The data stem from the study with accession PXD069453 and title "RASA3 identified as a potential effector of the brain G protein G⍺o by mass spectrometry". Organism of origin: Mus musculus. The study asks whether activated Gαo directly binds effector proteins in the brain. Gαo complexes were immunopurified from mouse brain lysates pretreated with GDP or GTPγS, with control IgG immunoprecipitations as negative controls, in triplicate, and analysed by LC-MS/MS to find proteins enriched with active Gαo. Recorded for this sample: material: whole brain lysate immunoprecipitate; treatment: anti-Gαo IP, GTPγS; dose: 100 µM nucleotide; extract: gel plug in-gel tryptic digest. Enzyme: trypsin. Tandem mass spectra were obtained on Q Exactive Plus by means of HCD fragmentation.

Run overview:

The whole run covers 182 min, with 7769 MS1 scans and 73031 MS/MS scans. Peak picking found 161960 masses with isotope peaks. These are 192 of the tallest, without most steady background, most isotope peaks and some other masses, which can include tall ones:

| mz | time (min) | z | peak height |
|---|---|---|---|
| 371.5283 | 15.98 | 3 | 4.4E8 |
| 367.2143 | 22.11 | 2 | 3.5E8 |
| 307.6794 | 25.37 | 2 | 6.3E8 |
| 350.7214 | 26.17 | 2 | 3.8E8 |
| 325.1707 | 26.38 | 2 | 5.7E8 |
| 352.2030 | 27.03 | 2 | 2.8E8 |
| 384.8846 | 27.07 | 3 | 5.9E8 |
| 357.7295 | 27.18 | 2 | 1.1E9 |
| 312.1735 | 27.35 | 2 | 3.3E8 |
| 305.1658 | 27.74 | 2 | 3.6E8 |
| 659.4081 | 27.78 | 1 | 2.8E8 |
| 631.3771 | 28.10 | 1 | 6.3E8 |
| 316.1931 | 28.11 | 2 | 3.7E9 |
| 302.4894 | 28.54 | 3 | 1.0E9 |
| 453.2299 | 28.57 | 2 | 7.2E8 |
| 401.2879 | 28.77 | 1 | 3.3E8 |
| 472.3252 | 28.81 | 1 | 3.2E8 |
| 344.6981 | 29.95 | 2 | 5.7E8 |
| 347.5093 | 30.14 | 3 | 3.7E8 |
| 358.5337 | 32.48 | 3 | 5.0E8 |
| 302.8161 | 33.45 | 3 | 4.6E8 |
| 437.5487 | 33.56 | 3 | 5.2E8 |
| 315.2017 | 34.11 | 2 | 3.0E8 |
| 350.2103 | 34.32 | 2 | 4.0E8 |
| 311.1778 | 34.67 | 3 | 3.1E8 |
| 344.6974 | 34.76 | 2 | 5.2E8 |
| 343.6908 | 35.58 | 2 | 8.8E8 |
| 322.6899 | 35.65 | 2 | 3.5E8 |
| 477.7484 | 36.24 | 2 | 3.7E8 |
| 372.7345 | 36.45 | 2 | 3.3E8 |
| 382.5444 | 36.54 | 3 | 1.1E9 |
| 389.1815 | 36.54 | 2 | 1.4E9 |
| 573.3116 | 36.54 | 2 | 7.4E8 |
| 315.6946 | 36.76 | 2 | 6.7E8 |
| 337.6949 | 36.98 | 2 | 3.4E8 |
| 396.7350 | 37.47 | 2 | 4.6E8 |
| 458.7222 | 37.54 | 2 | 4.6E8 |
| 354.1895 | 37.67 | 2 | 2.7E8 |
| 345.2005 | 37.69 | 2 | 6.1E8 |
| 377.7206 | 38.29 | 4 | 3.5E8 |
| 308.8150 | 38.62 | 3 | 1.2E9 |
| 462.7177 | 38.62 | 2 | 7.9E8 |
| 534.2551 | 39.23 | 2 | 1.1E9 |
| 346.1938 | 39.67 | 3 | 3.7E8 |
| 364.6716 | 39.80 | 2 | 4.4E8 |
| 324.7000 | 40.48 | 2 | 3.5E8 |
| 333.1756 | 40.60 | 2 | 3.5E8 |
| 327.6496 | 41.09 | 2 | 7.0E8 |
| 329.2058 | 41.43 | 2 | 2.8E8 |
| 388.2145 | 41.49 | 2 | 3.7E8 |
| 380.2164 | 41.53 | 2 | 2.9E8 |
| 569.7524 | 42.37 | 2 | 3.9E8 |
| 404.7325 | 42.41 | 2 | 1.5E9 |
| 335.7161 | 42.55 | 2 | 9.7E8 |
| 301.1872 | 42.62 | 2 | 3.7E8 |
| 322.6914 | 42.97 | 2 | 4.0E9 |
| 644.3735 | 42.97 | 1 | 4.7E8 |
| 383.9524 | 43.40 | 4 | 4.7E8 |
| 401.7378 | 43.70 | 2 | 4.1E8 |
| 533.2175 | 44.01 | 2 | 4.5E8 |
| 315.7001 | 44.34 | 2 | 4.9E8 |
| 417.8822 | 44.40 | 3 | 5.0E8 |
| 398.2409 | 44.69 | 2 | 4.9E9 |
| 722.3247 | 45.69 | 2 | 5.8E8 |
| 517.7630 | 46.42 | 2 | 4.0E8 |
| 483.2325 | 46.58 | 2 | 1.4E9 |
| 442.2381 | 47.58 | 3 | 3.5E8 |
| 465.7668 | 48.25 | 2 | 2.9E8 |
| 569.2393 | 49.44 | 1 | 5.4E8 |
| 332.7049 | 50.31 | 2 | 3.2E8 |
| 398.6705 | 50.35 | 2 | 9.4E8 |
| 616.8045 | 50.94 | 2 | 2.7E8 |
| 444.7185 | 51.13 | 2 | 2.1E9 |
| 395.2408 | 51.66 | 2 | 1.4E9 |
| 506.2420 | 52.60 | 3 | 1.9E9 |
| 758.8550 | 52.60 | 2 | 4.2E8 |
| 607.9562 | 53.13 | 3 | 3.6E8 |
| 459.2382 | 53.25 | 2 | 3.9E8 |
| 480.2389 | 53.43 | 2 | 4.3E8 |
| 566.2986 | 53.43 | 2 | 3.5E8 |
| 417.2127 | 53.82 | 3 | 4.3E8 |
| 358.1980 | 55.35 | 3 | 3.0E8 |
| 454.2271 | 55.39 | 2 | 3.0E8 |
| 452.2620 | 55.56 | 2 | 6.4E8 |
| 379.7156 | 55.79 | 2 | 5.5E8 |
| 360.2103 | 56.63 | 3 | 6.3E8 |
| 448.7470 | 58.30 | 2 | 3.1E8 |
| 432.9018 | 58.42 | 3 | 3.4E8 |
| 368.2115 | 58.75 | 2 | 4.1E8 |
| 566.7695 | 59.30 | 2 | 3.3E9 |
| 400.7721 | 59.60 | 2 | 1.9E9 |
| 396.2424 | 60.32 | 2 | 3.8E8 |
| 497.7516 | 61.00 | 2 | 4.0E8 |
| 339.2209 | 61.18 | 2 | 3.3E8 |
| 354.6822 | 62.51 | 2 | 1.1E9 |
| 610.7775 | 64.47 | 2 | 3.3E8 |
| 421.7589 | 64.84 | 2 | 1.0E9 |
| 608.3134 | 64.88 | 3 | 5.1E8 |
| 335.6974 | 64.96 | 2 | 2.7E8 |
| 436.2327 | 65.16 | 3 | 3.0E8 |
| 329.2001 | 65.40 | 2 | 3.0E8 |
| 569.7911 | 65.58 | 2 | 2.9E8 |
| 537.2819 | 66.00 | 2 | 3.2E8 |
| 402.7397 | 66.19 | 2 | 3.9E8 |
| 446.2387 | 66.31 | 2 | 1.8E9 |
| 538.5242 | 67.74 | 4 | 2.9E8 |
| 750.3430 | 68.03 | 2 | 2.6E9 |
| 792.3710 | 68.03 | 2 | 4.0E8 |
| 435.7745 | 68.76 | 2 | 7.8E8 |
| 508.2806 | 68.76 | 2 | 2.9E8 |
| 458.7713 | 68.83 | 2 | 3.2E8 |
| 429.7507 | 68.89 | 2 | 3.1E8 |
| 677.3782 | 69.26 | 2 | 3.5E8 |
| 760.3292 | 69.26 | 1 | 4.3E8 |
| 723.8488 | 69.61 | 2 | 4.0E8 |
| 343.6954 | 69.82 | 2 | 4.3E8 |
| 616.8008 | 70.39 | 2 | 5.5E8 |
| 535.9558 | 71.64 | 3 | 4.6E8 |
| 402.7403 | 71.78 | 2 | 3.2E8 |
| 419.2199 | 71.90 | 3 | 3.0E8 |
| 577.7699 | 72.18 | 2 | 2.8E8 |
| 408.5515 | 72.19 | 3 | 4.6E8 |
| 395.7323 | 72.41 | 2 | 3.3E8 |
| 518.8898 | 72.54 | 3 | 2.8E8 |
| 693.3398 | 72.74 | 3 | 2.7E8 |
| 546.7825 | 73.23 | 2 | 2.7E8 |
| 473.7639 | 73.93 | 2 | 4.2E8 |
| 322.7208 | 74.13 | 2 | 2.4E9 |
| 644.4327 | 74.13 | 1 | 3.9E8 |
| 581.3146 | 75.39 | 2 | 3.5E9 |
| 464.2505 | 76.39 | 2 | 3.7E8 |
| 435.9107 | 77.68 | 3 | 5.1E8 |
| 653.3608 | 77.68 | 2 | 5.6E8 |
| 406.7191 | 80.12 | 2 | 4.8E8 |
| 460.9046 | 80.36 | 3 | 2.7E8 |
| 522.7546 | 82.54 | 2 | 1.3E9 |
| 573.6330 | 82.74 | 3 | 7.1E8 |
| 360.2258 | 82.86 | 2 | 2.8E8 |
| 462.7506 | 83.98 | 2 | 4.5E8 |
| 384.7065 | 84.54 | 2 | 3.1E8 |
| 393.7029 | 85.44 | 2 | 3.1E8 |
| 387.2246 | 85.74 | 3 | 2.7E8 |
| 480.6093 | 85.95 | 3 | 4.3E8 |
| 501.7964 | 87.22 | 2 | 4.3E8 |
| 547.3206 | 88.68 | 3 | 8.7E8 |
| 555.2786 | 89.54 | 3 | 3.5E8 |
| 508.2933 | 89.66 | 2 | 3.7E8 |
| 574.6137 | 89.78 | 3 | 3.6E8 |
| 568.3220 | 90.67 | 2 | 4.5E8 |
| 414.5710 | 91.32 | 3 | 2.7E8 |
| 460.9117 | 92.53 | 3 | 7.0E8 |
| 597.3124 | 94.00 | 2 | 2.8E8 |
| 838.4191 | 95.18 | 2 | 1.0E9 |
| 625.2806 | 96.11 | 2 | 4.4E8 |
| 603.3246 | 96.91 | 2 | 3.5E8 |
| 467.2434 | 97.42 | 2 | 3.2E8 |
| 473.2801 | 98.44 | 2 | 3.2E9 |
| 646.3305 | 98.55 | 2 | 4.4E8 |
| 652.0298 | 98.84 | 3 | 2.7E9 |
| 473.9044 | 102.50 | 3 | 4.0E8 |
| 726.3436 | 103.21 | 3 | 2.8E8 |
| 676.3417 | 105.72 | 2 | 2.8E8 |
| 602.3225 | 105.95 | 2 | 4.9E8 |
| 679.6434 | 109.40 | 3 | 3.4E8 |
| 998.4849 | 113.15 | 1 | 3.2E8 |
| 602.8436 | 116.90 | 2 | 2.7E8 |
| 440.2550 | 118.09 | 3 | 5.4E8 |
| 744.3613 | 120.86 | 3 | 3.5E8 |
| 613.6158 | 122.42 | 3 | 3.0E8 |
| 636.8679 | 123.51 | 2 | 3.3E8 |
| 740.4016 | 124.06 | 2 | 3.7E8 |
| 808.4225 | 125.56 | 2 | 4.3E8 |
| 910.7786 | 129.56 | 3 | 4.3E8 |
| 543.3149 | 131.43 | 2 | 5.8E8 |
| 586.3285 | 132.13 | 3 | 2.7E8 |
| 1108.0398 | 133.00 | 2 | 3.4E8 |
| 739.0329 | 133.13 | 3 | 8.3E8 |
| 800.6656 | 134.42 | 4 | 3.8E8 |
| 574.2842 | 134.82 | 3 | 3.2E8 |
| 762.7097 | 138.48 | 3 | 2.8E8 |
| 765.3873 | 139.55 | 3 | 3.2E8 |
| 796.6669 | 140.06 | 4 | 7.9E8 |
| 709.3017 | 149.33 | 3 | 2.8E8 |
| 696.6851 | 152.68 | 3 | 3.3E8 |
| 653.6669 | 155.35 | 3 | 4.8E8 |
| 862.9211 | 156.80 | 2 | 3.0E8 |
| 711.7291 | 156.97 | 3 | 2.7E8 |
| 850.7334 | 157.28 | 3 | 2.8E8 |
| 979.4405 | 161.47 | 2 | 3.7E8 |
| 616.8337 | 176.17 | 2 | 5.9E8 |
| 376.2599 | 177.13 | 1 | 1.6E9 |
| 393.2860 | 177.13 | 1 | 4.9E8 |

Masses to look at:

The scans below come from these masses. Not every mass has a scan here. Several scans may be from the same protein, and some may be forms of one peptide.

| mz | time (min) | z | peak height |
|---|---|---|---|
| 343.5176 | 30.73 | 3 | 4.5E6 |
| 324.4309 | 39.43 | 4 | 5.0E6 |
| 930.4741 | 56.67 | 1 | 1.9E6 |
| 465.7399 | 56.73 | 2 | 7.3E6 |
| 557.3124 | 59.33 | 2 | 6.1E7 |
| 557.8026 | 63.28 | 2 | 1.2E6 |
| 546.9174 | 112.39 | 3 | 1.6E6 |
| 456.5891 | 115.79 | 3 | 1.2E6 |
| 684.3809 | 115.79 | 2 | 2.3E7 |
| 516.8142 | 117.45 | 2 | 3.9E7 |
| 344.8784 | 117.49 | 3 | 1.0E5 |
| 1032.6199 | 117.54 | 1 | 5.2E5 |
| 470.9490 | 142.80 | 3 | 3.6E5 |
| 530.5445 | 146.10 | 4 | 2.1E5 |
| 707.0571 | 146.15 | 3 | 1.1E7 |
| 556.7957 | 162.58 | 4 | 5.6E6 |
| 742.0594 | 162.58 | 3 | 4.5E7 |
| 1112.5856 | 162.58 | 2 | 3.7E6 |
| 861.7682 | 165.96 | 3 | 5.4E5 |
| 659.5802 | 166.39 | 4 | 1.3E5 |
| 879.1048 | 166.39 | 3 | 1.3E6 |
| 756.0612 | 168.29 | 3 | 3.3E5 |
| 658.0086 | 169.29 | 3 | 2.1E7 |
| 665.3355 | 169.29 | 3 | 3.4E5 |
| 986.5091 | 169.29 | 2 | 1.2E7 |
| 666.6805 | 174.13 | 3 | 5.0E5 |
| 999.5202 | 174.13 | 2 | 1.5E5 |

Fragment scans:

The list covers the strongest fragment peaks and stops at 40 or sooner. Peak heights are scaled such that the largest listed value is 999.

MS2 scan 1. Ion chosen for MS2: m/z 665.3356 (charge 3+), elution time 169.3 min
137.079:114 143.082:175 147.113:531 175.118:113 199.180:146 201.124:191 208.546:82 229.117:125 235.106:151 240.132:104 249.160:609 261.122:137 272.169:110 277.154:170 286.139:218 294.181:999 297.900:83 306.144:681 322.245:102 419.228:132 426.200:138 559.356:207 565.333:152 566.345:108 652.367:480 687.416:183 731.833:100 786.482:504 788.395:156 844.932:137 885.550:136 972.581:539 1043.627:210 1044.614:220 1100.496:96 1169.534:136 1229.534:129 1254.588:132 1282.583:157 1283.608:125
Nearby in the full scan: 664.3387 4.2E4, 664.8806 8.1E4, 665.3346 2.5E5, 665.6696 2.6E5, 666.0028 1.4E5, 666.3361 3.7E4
Best candidate: AAYLLGC[+57.0215]SLEELSSAIFK, carrying a sodium ion in place of a proton (+21.982 Da) at an undetermined site
Confidence: 90%
Ions assigned:
y1: 147.11
y2: 294.18
y5: 565.33
y6: 652.37
y14(2+): 788.40
y15(2+): 844.93
b2: 143.08
b3: 306.14
b4: 419.23
b10: 1100.50
b11: 1229.53
y2-17: 277.15
SL internal: 201.12
AY internal: 235.11

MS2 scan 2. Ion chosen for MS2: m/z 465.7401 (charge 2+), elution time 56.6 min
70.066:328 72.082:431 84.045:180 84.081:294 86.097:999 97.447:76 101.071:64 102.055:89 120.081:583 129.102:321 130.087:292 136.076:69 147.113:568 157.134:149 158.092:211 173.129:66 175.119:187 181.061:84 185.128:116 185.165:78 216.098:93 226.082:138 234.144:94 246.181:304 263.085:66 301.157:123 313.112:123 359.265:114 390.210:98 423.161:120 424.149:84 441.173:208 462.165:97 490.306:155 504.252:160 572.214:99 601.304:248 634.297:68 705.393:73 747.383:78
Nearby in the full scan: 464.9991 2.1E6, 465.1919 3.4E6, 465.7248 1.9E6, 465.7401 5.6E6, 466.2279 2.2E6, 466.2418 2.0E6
Best candidate: [-17.0265]-QNSQMIVK
Confidence: 99%
Ions assigned:
y1: 147.11
y2: 246.18
y3: 359.27
y4: 490.31
y6: 705.39
b2: 226.08
b3: 313.11
b4: 441.17
b5: 572.21
y1-18: 129.10
y1-17: 130.09
b4-18: 423.16
b4-17: 424.15
a1: 84.05
SQ internal: 216.10
Imm-V: 72.08
Imm-K-17: 84.08
Imm-L/I: 86.10
Imm-Q: 101.07

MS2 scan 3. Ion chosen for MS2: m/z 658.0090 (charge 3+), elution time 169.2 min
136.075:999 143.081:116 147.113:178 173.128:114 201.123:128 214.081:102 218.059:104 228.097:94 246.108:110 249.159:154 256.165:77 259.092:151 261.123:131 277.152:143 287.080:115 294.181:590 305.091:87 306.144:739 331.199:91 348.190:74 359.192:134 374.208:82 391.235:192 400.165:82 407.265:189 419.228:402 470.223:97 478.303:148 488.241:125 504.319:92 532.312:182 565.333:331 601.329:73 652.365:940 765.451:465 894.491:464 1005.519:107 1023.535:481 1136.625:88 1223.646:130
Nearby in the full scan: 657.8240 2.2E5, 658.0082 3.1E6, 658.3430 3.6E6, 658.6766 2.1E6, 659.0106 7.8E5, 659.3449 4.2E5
Compared with scan 1, this peptide measures about 21.98 Da lighter. The peaks in common include that scan's b2, b3, b4, y1, y2, y5 and y6.
Best candidate: AAYLLGC[+57.0215]SLEELSSAIFK
Confidence: 99%
Ions assigned:
y1: 147.11
y2: 294.18
y3: 407.27
y4: 478.30
y5: 565.33
y6: 652.37
y7: 765.45
y8: 894.49
y9: 1023.54
y10: 1136.63
y11: 1223.65
b2: 143.08
b3: 306.14
b4: 419.23
b5: 532.31
y2-17: 277.15
y9-18: 1005.52
a4: 391.24
a5: 504.32
SL-28 internal: 173.13
SL internal: 201.12
GC[+57.0215] internal: 218.06
SSA-18 internal: 228.10
SSA internal: 246.11
EE internal: 259.09
GC[+57.0215]S-18 internal: 287.08
GC[+57.0215]S internal: 305.09
AYL internal: 348.19
LSSA internal: 359.19
Imm-Y: 136.08

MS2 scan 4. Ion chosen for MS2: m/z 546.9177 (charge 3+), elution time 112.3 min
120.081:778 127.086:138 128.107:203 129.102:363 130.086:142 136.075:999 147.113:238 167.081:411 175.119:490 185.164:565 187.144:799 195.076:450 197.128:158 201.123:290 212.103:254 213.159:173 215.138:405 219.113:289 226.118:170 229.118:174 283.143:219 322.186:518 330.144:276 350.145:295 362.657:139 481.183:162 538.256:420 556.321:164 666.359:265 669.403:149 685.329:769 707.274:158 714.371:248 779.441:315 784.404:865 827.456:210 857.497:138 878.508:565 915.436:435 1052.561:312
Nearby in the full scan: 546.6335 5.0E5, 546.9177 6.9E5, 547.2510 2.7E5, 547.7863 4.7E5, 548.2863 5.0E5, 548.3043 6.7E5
Best candidate: [+26.0157]-QGYPDHMVFSEFR
Confidence: 85%
Ions assigned:
y1: 175.12
y2: 322.19
y3(2+): 226.12
y4: 538.26
y5: 685.33
y6: 784.40
y7: 915.44
b2: 212.10
b6(2+): 362.66
b2-17: 195.08
b6-17: 707.27
a1: 127.09
PDH internal: 350.15
PDHM internal: 481.18
Imm-F: 120.08
Imm-Y: 136.08

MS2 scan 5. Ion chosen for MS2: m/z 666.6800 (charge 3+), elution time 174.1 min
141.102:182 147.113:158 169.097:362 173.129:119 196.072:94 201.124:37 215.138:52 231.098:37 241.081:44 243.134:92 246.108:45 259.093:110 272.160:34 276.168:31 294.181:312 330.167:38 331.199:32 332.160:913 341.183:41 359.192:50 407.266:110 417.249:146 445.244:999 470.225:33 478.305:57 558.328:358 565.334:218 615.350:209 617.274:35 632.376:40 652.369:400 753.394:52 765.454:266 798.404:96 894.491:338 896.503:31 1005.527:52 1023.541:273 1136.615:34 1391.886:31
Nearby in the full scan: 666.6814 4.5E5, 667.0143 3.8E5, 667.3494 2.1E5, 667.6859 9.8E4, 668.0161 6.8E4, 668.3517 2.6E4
Against scan 3, this peptide measures about 26.01 Da heavier. Recurring here: that scan's y3, y4, y5, y6, y7, y8, y9 and y10. Moved by the same mass: that scan's b2 to 169.10, b3 to 332.16, b4 to 445.24, b5 to 558.33.
Best candidate: [+26.0157]-AAYLLGC[+57.0215]SLEELSSAIFK
Confidence: 90%
Ions assigned:
y1: 147.11
y2: 294.18
y3: 407.27
y4: 478.31
y5: 565.33
y6: 652.37
y7: 765.45
y8: 894.49
y9: 1023.54
y10: 1136.62
b2: 169.10
b3: 332.16
b4: 445.24
b5: 558.33
b6: 615.35
y2-18: 276.17
y9-18: 1005.53
a2: 141.10
a4: 417.25
SL-28 internal: 173.13
SL internal: 201.12
LE-28 internal: 215.14
EE-28 internal: 231.10
EE-18 internal: 241.08
LE internal: 243.13
SSA internal: 246.11
EE internal: 259.09
SAI internal: 272.16
SLE internal: 330.17
LSSA internal: 359.19

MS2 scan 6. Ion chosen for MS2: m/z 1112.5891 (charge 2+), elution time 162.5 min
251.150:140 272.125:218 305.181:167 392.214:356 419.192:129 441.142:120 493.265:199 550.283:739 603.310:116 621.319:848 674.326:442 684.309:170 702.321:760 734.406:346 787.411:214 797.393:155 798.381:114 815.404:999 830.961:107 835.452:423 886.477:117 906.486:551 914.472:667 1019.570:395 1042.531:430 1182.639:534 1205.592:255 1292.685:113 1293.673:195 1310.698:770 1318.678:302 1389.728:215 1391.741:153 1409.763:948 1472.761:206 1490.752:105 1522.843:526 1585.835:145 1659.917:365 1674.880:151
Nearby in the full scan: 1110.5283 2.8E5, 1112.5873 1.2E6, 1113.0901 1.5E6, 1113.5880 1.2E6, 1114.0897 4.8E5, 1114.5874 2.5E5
Best candidate: TTSFQHLVQYLATIAGTSGTK
Confidence: 99%
Ions assigned:
y3: 305.18
y4: 392.21
y5: 493.27
y6: 550.28
y7: 621.32
y8: 734.41
y9: 835.45
y10: 906.49
y11: 1019.57
y12: 1182.64
y13: 1310.70
y14: 1409.76
y15: 1522.84
y16: 1659.92
b6: 702.32
b7: 815.40
b8: 914.47
b9: 1042.53
b10: 1205.59
b11: 1318.68
b12: 1389.73
b13: 1490.75
b15: 1674.88
y13-18: 1292.69
y13-17: 1293.67
y14-18: 1391.74
b3-18: 272.13
b4-18: 419.19
b6-18: 684.31
b7-18: 797.39
b7-17: 798.38
b13-18: 1472.76
b14-18: 1585.84
a6: 674.33
a7: 787.41
a8: 886.48
HL internal: 251.15

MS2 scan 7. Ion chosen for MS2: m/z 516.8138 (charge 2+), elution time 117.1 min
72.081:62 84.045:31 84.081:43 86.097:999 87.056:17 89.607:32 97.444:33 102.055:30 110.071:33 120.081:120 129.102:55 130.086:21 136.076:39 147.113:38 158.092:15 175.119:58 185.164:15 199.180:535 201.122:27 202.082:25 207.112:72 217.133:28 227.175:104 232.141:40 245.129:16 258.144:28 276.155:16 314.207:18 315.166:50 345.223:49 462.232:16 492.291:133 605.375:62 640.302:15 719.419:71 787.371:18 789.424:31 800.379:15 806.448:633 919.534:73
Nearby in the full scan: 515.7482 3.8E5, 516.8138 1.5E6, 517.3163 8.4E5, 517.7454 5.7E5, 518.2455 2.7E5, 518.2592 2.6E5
Best candidate: IISNLFLGR
Confidence: 99%
Ions assigned:
y1: 175.12
y2: 232.14
y3: 345.22
y4: 492.29
y5: 605.38
y6: 719.42
y7: 806.45
y8: 919.53
b2: 227.18
b3: 314.21
y1-17: 158.09
y7-17: 789.42
a2: 199.18
IS internal: 201.12
SN internal: 202.08
ISN internal: 315.17
SNLF internal: 462.23
Imm-L/I: 86.10
Imm-N: 87.06
Imm-F: 120.08

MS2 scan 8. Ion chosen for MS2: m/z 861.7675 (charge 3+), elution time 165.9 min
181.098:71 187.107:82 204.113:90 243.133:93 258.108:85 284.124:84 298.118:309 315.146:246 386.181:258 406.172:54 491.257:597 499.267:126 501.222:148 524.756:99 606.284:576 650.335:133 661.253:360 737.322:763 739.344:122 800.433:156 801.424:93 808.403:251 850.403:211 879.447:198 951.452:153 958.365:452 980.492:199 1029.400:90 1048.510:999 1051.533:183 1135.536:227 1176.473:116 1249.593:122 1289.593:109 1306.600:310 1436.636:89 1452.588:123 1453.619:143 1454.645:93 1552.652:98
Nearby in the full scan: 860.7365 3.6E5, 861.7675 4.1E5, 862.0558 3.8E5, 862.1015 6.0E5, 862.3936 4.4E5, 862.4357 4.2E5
Best candidate: WQALSTLLEAFGNSPTIM[+15.9949]N[+0.9840]GSATR via the M+1 peak
Confidence: 80%
Ions assigned:
y5: 491.26
y6: 606.28
b2: 315.15
b3: 386.18
b4: 499.27
b7: 800.43
b2-17: 298.12
FGNS internal: 406.17

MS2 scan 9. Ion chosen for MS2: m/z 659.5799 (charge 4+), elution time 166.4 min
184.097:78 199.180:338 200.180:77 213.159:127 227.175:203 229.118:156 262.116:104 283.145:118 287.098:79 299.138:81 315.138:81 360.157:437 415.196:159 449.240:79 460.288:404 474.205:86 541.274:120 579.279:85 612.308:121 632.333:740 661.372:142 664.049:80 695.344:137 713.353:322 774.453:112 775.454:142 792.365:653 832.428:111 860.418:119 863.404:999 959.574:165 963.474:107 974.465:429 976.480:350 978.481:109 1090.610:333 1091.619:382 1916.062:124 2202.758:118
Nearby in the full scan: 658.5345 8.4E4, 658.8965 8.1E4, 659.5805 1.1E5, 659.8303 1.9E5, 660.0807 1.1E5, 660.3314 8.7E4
Best candidate: RPASEATFNVFYYLLAC[+57.0215]GDATLR
Confidence: 90%
Ions assigned:
y4: 460.29
y6: 632.33
y7: 792.37
y8: 863.40
y9: 976.48
b5: 541.27
b6: 612.31
b7: 713.35
b8: 860.42
b9: 974.47
b7-18: 695.34
a8: 832.43
LL-28 internal: 199.18
LL internal: 227.18
FN internal: 262.12

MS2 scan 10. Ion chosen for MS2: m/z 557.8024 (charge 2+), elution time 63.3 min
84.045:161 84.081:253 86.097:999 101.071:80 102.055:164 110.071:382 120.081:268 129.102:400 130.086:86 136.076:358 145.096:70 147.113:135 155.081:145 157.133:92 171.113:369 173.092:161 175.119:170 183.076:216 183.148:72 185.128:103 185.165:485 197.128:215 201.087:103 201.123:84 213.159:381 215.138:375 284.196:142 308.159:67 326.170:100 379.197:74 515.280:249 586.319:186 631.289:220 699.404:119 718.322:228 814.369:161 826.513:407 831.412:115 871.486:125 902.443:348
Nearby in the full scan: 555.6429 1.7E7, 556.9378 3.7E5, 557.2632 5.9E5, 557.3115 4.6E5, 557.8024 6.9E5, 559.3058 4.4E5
Best candidate: VLAISPEEQ[+0.9840]K
Confidence: 95%
Ions assigned:
y1: 147.11
y5: 631.29
y6: 718.32
y7: 831.41
y8: 902.44
b2: 213.16
b3: 284.20
y1-18: 129.10
y1-17: 130.09
a2: 185.17
Imm-E-18: 84.05
Imm-K-17: 84.08
Imm-L/I: 86.10
Imm-E: 102.06

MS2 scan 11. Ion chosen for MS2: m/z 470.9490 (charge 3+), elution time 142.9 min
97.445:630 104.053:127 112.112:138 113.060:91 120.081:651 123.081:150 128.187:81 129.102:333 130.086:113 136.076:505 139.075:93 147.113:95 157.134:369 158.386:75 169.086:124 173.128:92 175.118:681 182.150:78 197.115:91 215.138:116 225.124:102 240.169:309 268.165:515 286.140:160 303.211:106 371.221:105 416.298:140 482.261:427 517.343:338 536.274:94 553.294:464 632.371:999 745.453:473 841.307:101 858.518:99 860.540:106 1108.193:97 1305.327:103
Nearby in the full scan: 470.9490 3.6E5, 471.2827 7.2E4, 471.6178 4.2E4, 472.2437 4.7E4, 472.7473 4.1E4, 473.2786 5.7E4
Best candidate: [+26.0157]-LQVDALIDTIKR
Confidence: 90%
Ions assigned:
y1: 175.12
y2: 303.21
y3: 416.30
y4: 517.34
y5: 632.37
y6: 745.45
b2: 268.17
b4: 482.26
b5: 553.29
b5-17: 536.27
a1: 112.11
a2: 240.17
TI internal: 215.14
VDA internal: 286.14

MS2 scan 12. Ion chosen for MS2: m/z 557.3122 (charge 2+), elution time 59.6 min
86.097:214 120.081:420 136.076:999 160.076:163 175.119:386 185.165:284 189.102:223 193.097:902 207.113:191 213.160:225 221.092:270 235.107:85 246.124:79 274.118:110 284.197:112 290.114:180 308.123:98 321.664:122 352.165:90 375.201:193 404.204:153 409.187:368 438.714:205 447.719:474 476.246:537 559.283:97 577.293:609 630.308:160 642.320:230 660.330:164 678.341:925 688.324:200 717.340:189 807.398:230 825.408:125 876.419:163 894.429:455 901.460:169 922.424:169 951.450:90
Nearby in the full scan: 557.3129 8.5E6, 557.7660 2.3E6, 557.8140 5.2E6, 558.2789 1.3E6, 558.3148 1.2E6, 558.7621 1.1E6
Compared with scan 10, this peptide measures about 0.98 Da lighter. Shared peaks include that scan's b2 and b3. Shifted by that mass: scan 10's y5 to 630.31, y6 to 717.34, y8 to 901.46.
Best candidate: VLAISPEEQK
Confidence: 90%
Ions assigned:
y5: 630.31
y6: 717.34
y8: 901.46
b2: 213.16
b3: 284.20
a2: 185.17
Imm-L/I: 86.10

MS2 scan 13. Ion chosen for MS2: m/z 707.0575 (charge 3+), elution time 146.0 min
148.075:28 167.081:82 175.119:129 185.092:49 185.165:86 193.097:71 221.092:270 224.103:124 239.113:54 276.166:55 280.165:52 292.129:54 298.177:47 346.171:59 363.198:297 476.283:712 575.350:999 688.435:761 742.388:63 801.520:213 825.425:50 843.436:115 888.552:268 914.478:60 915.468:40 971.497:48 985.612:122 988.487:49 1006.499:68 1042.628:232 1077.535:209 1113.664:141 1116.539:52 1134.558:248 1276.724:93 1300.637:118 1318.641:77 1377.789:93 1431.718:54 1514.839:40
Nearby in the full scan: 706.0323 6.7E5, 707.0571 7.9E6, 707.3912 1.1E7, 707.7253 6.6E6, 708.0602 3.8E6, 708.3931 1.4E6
Best candidate: YGASLLHTYAGPSLLVLSTR
Confidence: 99%
Ions assigned:
y1: 175.12
y2: 276.17
y3: 363.20
y4: 476.28
y5: 575.35
y6: 688.44
y7: 801.52
y8: 888.55
y9: 985.61
y10: 1042.63
y11: 1113.66
y12: 1276.72
y14: 1514.84
b2: 221.09
b3: 292.13
b7: 742.39
b8: 843.44
b9: 1006.50
b10: 1077.54
b11: 1134.56
b13: 1318.64
b14: 1431.72
y3-17: 346.17
b8-18: 825.43
b9-18: 988.49
b11-18: 1116.54
b13-18: 1300.64
a2: 193.10
PS-18 internal: 167.08
PS internal: 185.09
HT internal: 239.11
PSL-18 internal: 280.17
PSL internal: 298.18

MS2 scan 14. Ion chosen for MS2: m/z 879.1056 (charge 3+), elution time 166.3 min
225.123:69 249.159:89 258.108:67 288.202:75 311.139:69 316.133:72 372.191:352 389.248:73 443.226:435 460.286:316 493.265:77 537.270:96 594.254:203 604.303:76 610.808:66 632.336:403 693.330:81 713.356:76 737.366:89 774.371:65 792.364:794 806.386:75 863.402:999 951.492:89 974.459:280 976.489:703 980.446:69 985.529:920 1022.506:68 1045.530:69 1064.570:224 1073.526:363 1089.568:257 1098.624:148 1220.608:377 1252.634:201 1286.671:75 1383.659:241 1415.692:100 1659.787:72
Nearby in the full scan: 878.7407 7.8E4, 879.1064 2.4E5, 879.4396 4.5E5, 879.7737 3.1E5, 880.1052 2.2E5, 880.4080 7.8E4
Same neutral mass as scan 9, at another charge and at about the same time. Shared peaks include that scan's b7, b9, y4, y6, y7, y8 and y9.
Best candidate: RPASEATFNVFYYLLAC[+57.0215]GDATLR
Confidence: 99%
Ions assigned:
y2: 288.20
y3: 389.25
y4: 460.29
y6: 632.34
y7: 792.36
y8: 863.40
y9: 976.49
y10: 1089.57
y11: 1252.63
y12: 1415.69
b7: 713.36
b9: 974.46
b10: 1073.53
b10(2+): 537.27
b11: 1220.61
b11(2+): 610.81
b12: 1383.66
b14: 1659.79
FY internal: 311.14

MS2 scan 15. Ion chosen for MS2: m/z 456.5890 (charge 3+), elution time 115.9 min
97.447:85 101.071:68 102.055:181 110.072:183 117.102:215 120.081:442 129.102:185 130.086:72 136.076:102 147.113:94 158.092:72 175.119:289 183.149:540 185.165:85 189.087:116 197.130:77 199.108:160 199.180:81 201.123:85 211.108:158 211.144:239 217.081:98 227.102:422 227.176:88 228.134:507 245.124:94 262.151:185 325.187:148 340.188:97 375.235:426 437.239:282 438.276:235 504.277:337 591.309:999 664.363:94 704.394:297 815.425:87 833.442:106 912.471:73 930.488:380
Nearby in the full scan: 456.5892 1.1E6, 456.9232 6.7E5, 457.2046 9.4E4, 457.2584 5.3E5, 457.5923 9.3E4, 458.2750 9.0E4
Best candidate: VQPIPELSELSR
Confidence: 99%
Ions assigned:
y1: 175.12
y2: 262.15
y3: 375.24
y4: 504.28
y5: 591.31
y6: 704.39
y7: 833.44
y8: 930.49
b2: 228.13
b3: 325.19
b6: 664.36
y1-17: 158.09
y2-17: 245.12
y7-18: 815.43
y8-18: 912.47
b2-17: 211.11
PI-28 internal: 183.15
SE-28 internal: 189.09
PE-28 internal: 199.11
LS internal: 201.12
PI internal: 211.14
SE internal: 217.08
PE internal: 227.10
IPE internal: 340.19
PIPE internal: 437.24
Imm-Q: 101.07
Imm-E: 102.06

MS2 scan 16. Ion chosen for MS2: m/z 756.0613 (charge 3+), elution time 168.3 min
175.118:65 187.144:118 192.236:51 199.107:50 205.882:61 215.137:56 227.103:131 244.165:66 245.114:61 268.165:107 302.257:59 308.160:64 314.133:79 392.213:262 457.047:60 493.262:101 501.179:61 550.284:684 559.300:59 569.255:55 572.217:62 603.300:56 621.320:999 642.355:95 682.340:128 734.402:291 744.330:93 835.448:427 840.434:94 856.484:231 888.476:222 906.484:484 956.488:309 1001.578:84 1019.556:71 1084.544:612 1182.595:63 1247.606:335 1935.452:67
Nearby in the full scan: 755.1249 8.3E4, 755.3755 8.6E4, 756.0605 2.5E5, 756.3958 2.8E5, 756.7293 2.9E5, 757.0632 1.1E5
Against scan 6, this peptide measures about 42.00 Da heavier. Shared peaks include scan 6's y4, y5, y6, y7, y8, y9 and y10. Shifted by that mass: scan 6's b6 to 744.33, b8 to 956.49, b9 to 1084.54, b10 to 1247.61.
Best candidate: [+42.0106]-TTSFQHLVQYLATIAGTSGTK
Confidence: 85%
Ions assigned:
y4: 392.21
y5: 493.26
y6: 550.28
y7: 621.32
y8: 734.40
y9: 835.45
y10: 906.48
b2: 245.11
b6: 744.33
b8: 956.49
b9: 1084.54
b10: 1247.61
y7-18: 603.30
y10-18: 888.48
b2-18: 227.10
b3-18: 314.13
TI-28 internal: 187.14
TI internal: 215.14

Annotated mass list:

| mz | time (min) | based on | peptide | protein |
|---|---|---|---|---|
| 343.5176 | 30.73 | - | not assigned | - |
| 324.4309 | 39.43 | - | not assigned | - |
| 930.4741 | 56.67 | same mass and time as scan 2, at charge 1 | [-17.0265]-QNSQMIVK | Myo18a |
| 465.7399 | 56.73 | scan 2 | [-17.0265]-QNSQMIVK | Myo18a |
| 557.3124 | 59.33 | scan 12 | VLAISPEEQK | Myo18a |
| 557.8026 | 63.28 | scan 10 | VLAISPEEQ[+0.9840]K | Myo18a |
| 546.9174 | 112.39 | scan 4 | [+26.0157]-QGYPDHMVFSEFR | Myo18a |
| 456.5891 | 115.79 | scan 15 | VQPIPELSELSR | Myo18a |
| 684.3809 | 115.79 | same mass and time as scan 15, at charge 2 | VQPIPELSELSR | Myo18a |
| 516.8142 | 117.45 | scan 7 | IISNLFLGR | Myo18a |
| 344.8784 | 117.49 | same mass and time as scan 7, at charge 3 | IISNLFLGR | Myo18a |
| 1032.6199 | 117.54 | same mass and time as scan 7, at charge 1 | IISNLFLGR | Myo18a |
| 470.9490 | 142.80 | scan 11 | [+26.0157]-LQVDALIDTIKR | Myo18a |
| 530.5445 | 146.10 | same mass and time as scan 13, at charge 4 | YGASLLHTYAGPSLLVLSTR | Myo18a |
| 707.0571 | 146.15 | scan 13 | YGASLLHTYAGPSLLVLSTR | Myo18a |
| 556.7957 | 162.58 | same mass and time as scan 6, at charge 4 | TTSFQHLVQYLATIAGTSGTK | Myo18a |
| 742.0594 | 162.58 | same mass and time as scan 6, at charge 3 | TTSFQHLVQYLATIAGTSGTK | Myo18a |
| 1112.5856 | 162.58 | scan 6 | TTSFQHLVQYLATIAGTSGTK | Myo18a |
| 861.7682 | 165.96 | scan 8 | WQALSTLLEAFGNSPTIM[+15.9949]N[+0.9840]GSATR via the M+1 peak (uncertain) | Myo18a, if the peptide is right |
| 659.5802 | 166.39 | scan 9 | RPASEATFNVFYYLLAC[+57.0215]GDATLR | Myo18a |
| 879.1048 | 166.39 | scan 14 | RPASEATFNVFYYLLAC[+57.0215]GDATLR | Myo18a |
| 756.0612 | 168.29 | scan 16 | [+42.0106]-TTSFQHLVQYLATIAGTSGTK | Myo18a |
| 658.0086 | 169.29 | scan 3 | AAYLLGC[+57.0215]SLEELSSAIFK | Myo18a |
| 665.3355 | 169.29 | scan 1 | AAYLLGC[+57.0215]SLEELSSAIFK + a sodium ion in place of a proton (+21.982 Da) (site open) | Myo18a |
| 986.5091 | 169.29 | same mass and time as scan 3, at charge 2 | AAYLLGC[+57.0215]SLEELSSAIFK | Myo18a |
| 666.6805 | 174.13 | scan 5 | [+26.0157]-AAYLLGC[+57.0215]SLEELSSAIFK | Myo18a |
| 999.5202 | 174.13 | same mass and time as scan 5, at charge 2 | [+26.0157]-AAYLLGC[+57.0215]SLEELSSAIFK | Myo18a |

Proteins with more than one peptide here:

- Scans 1, 2, 3, 4, 5, 6, 7, 9, 10, 11, 12, 13, 14, 15 and 16: 10 peptides of Unconventional myosin-XVIIIa (Myo18a, Q9JMH9). These scans cover residues 130-137, 307-318, 429-448, 505-525, 588-610, 651-660, 698-715, 965-973, 1023-1034 and 1106-1118 of its 2050 residues. Scan 8 may belong here too.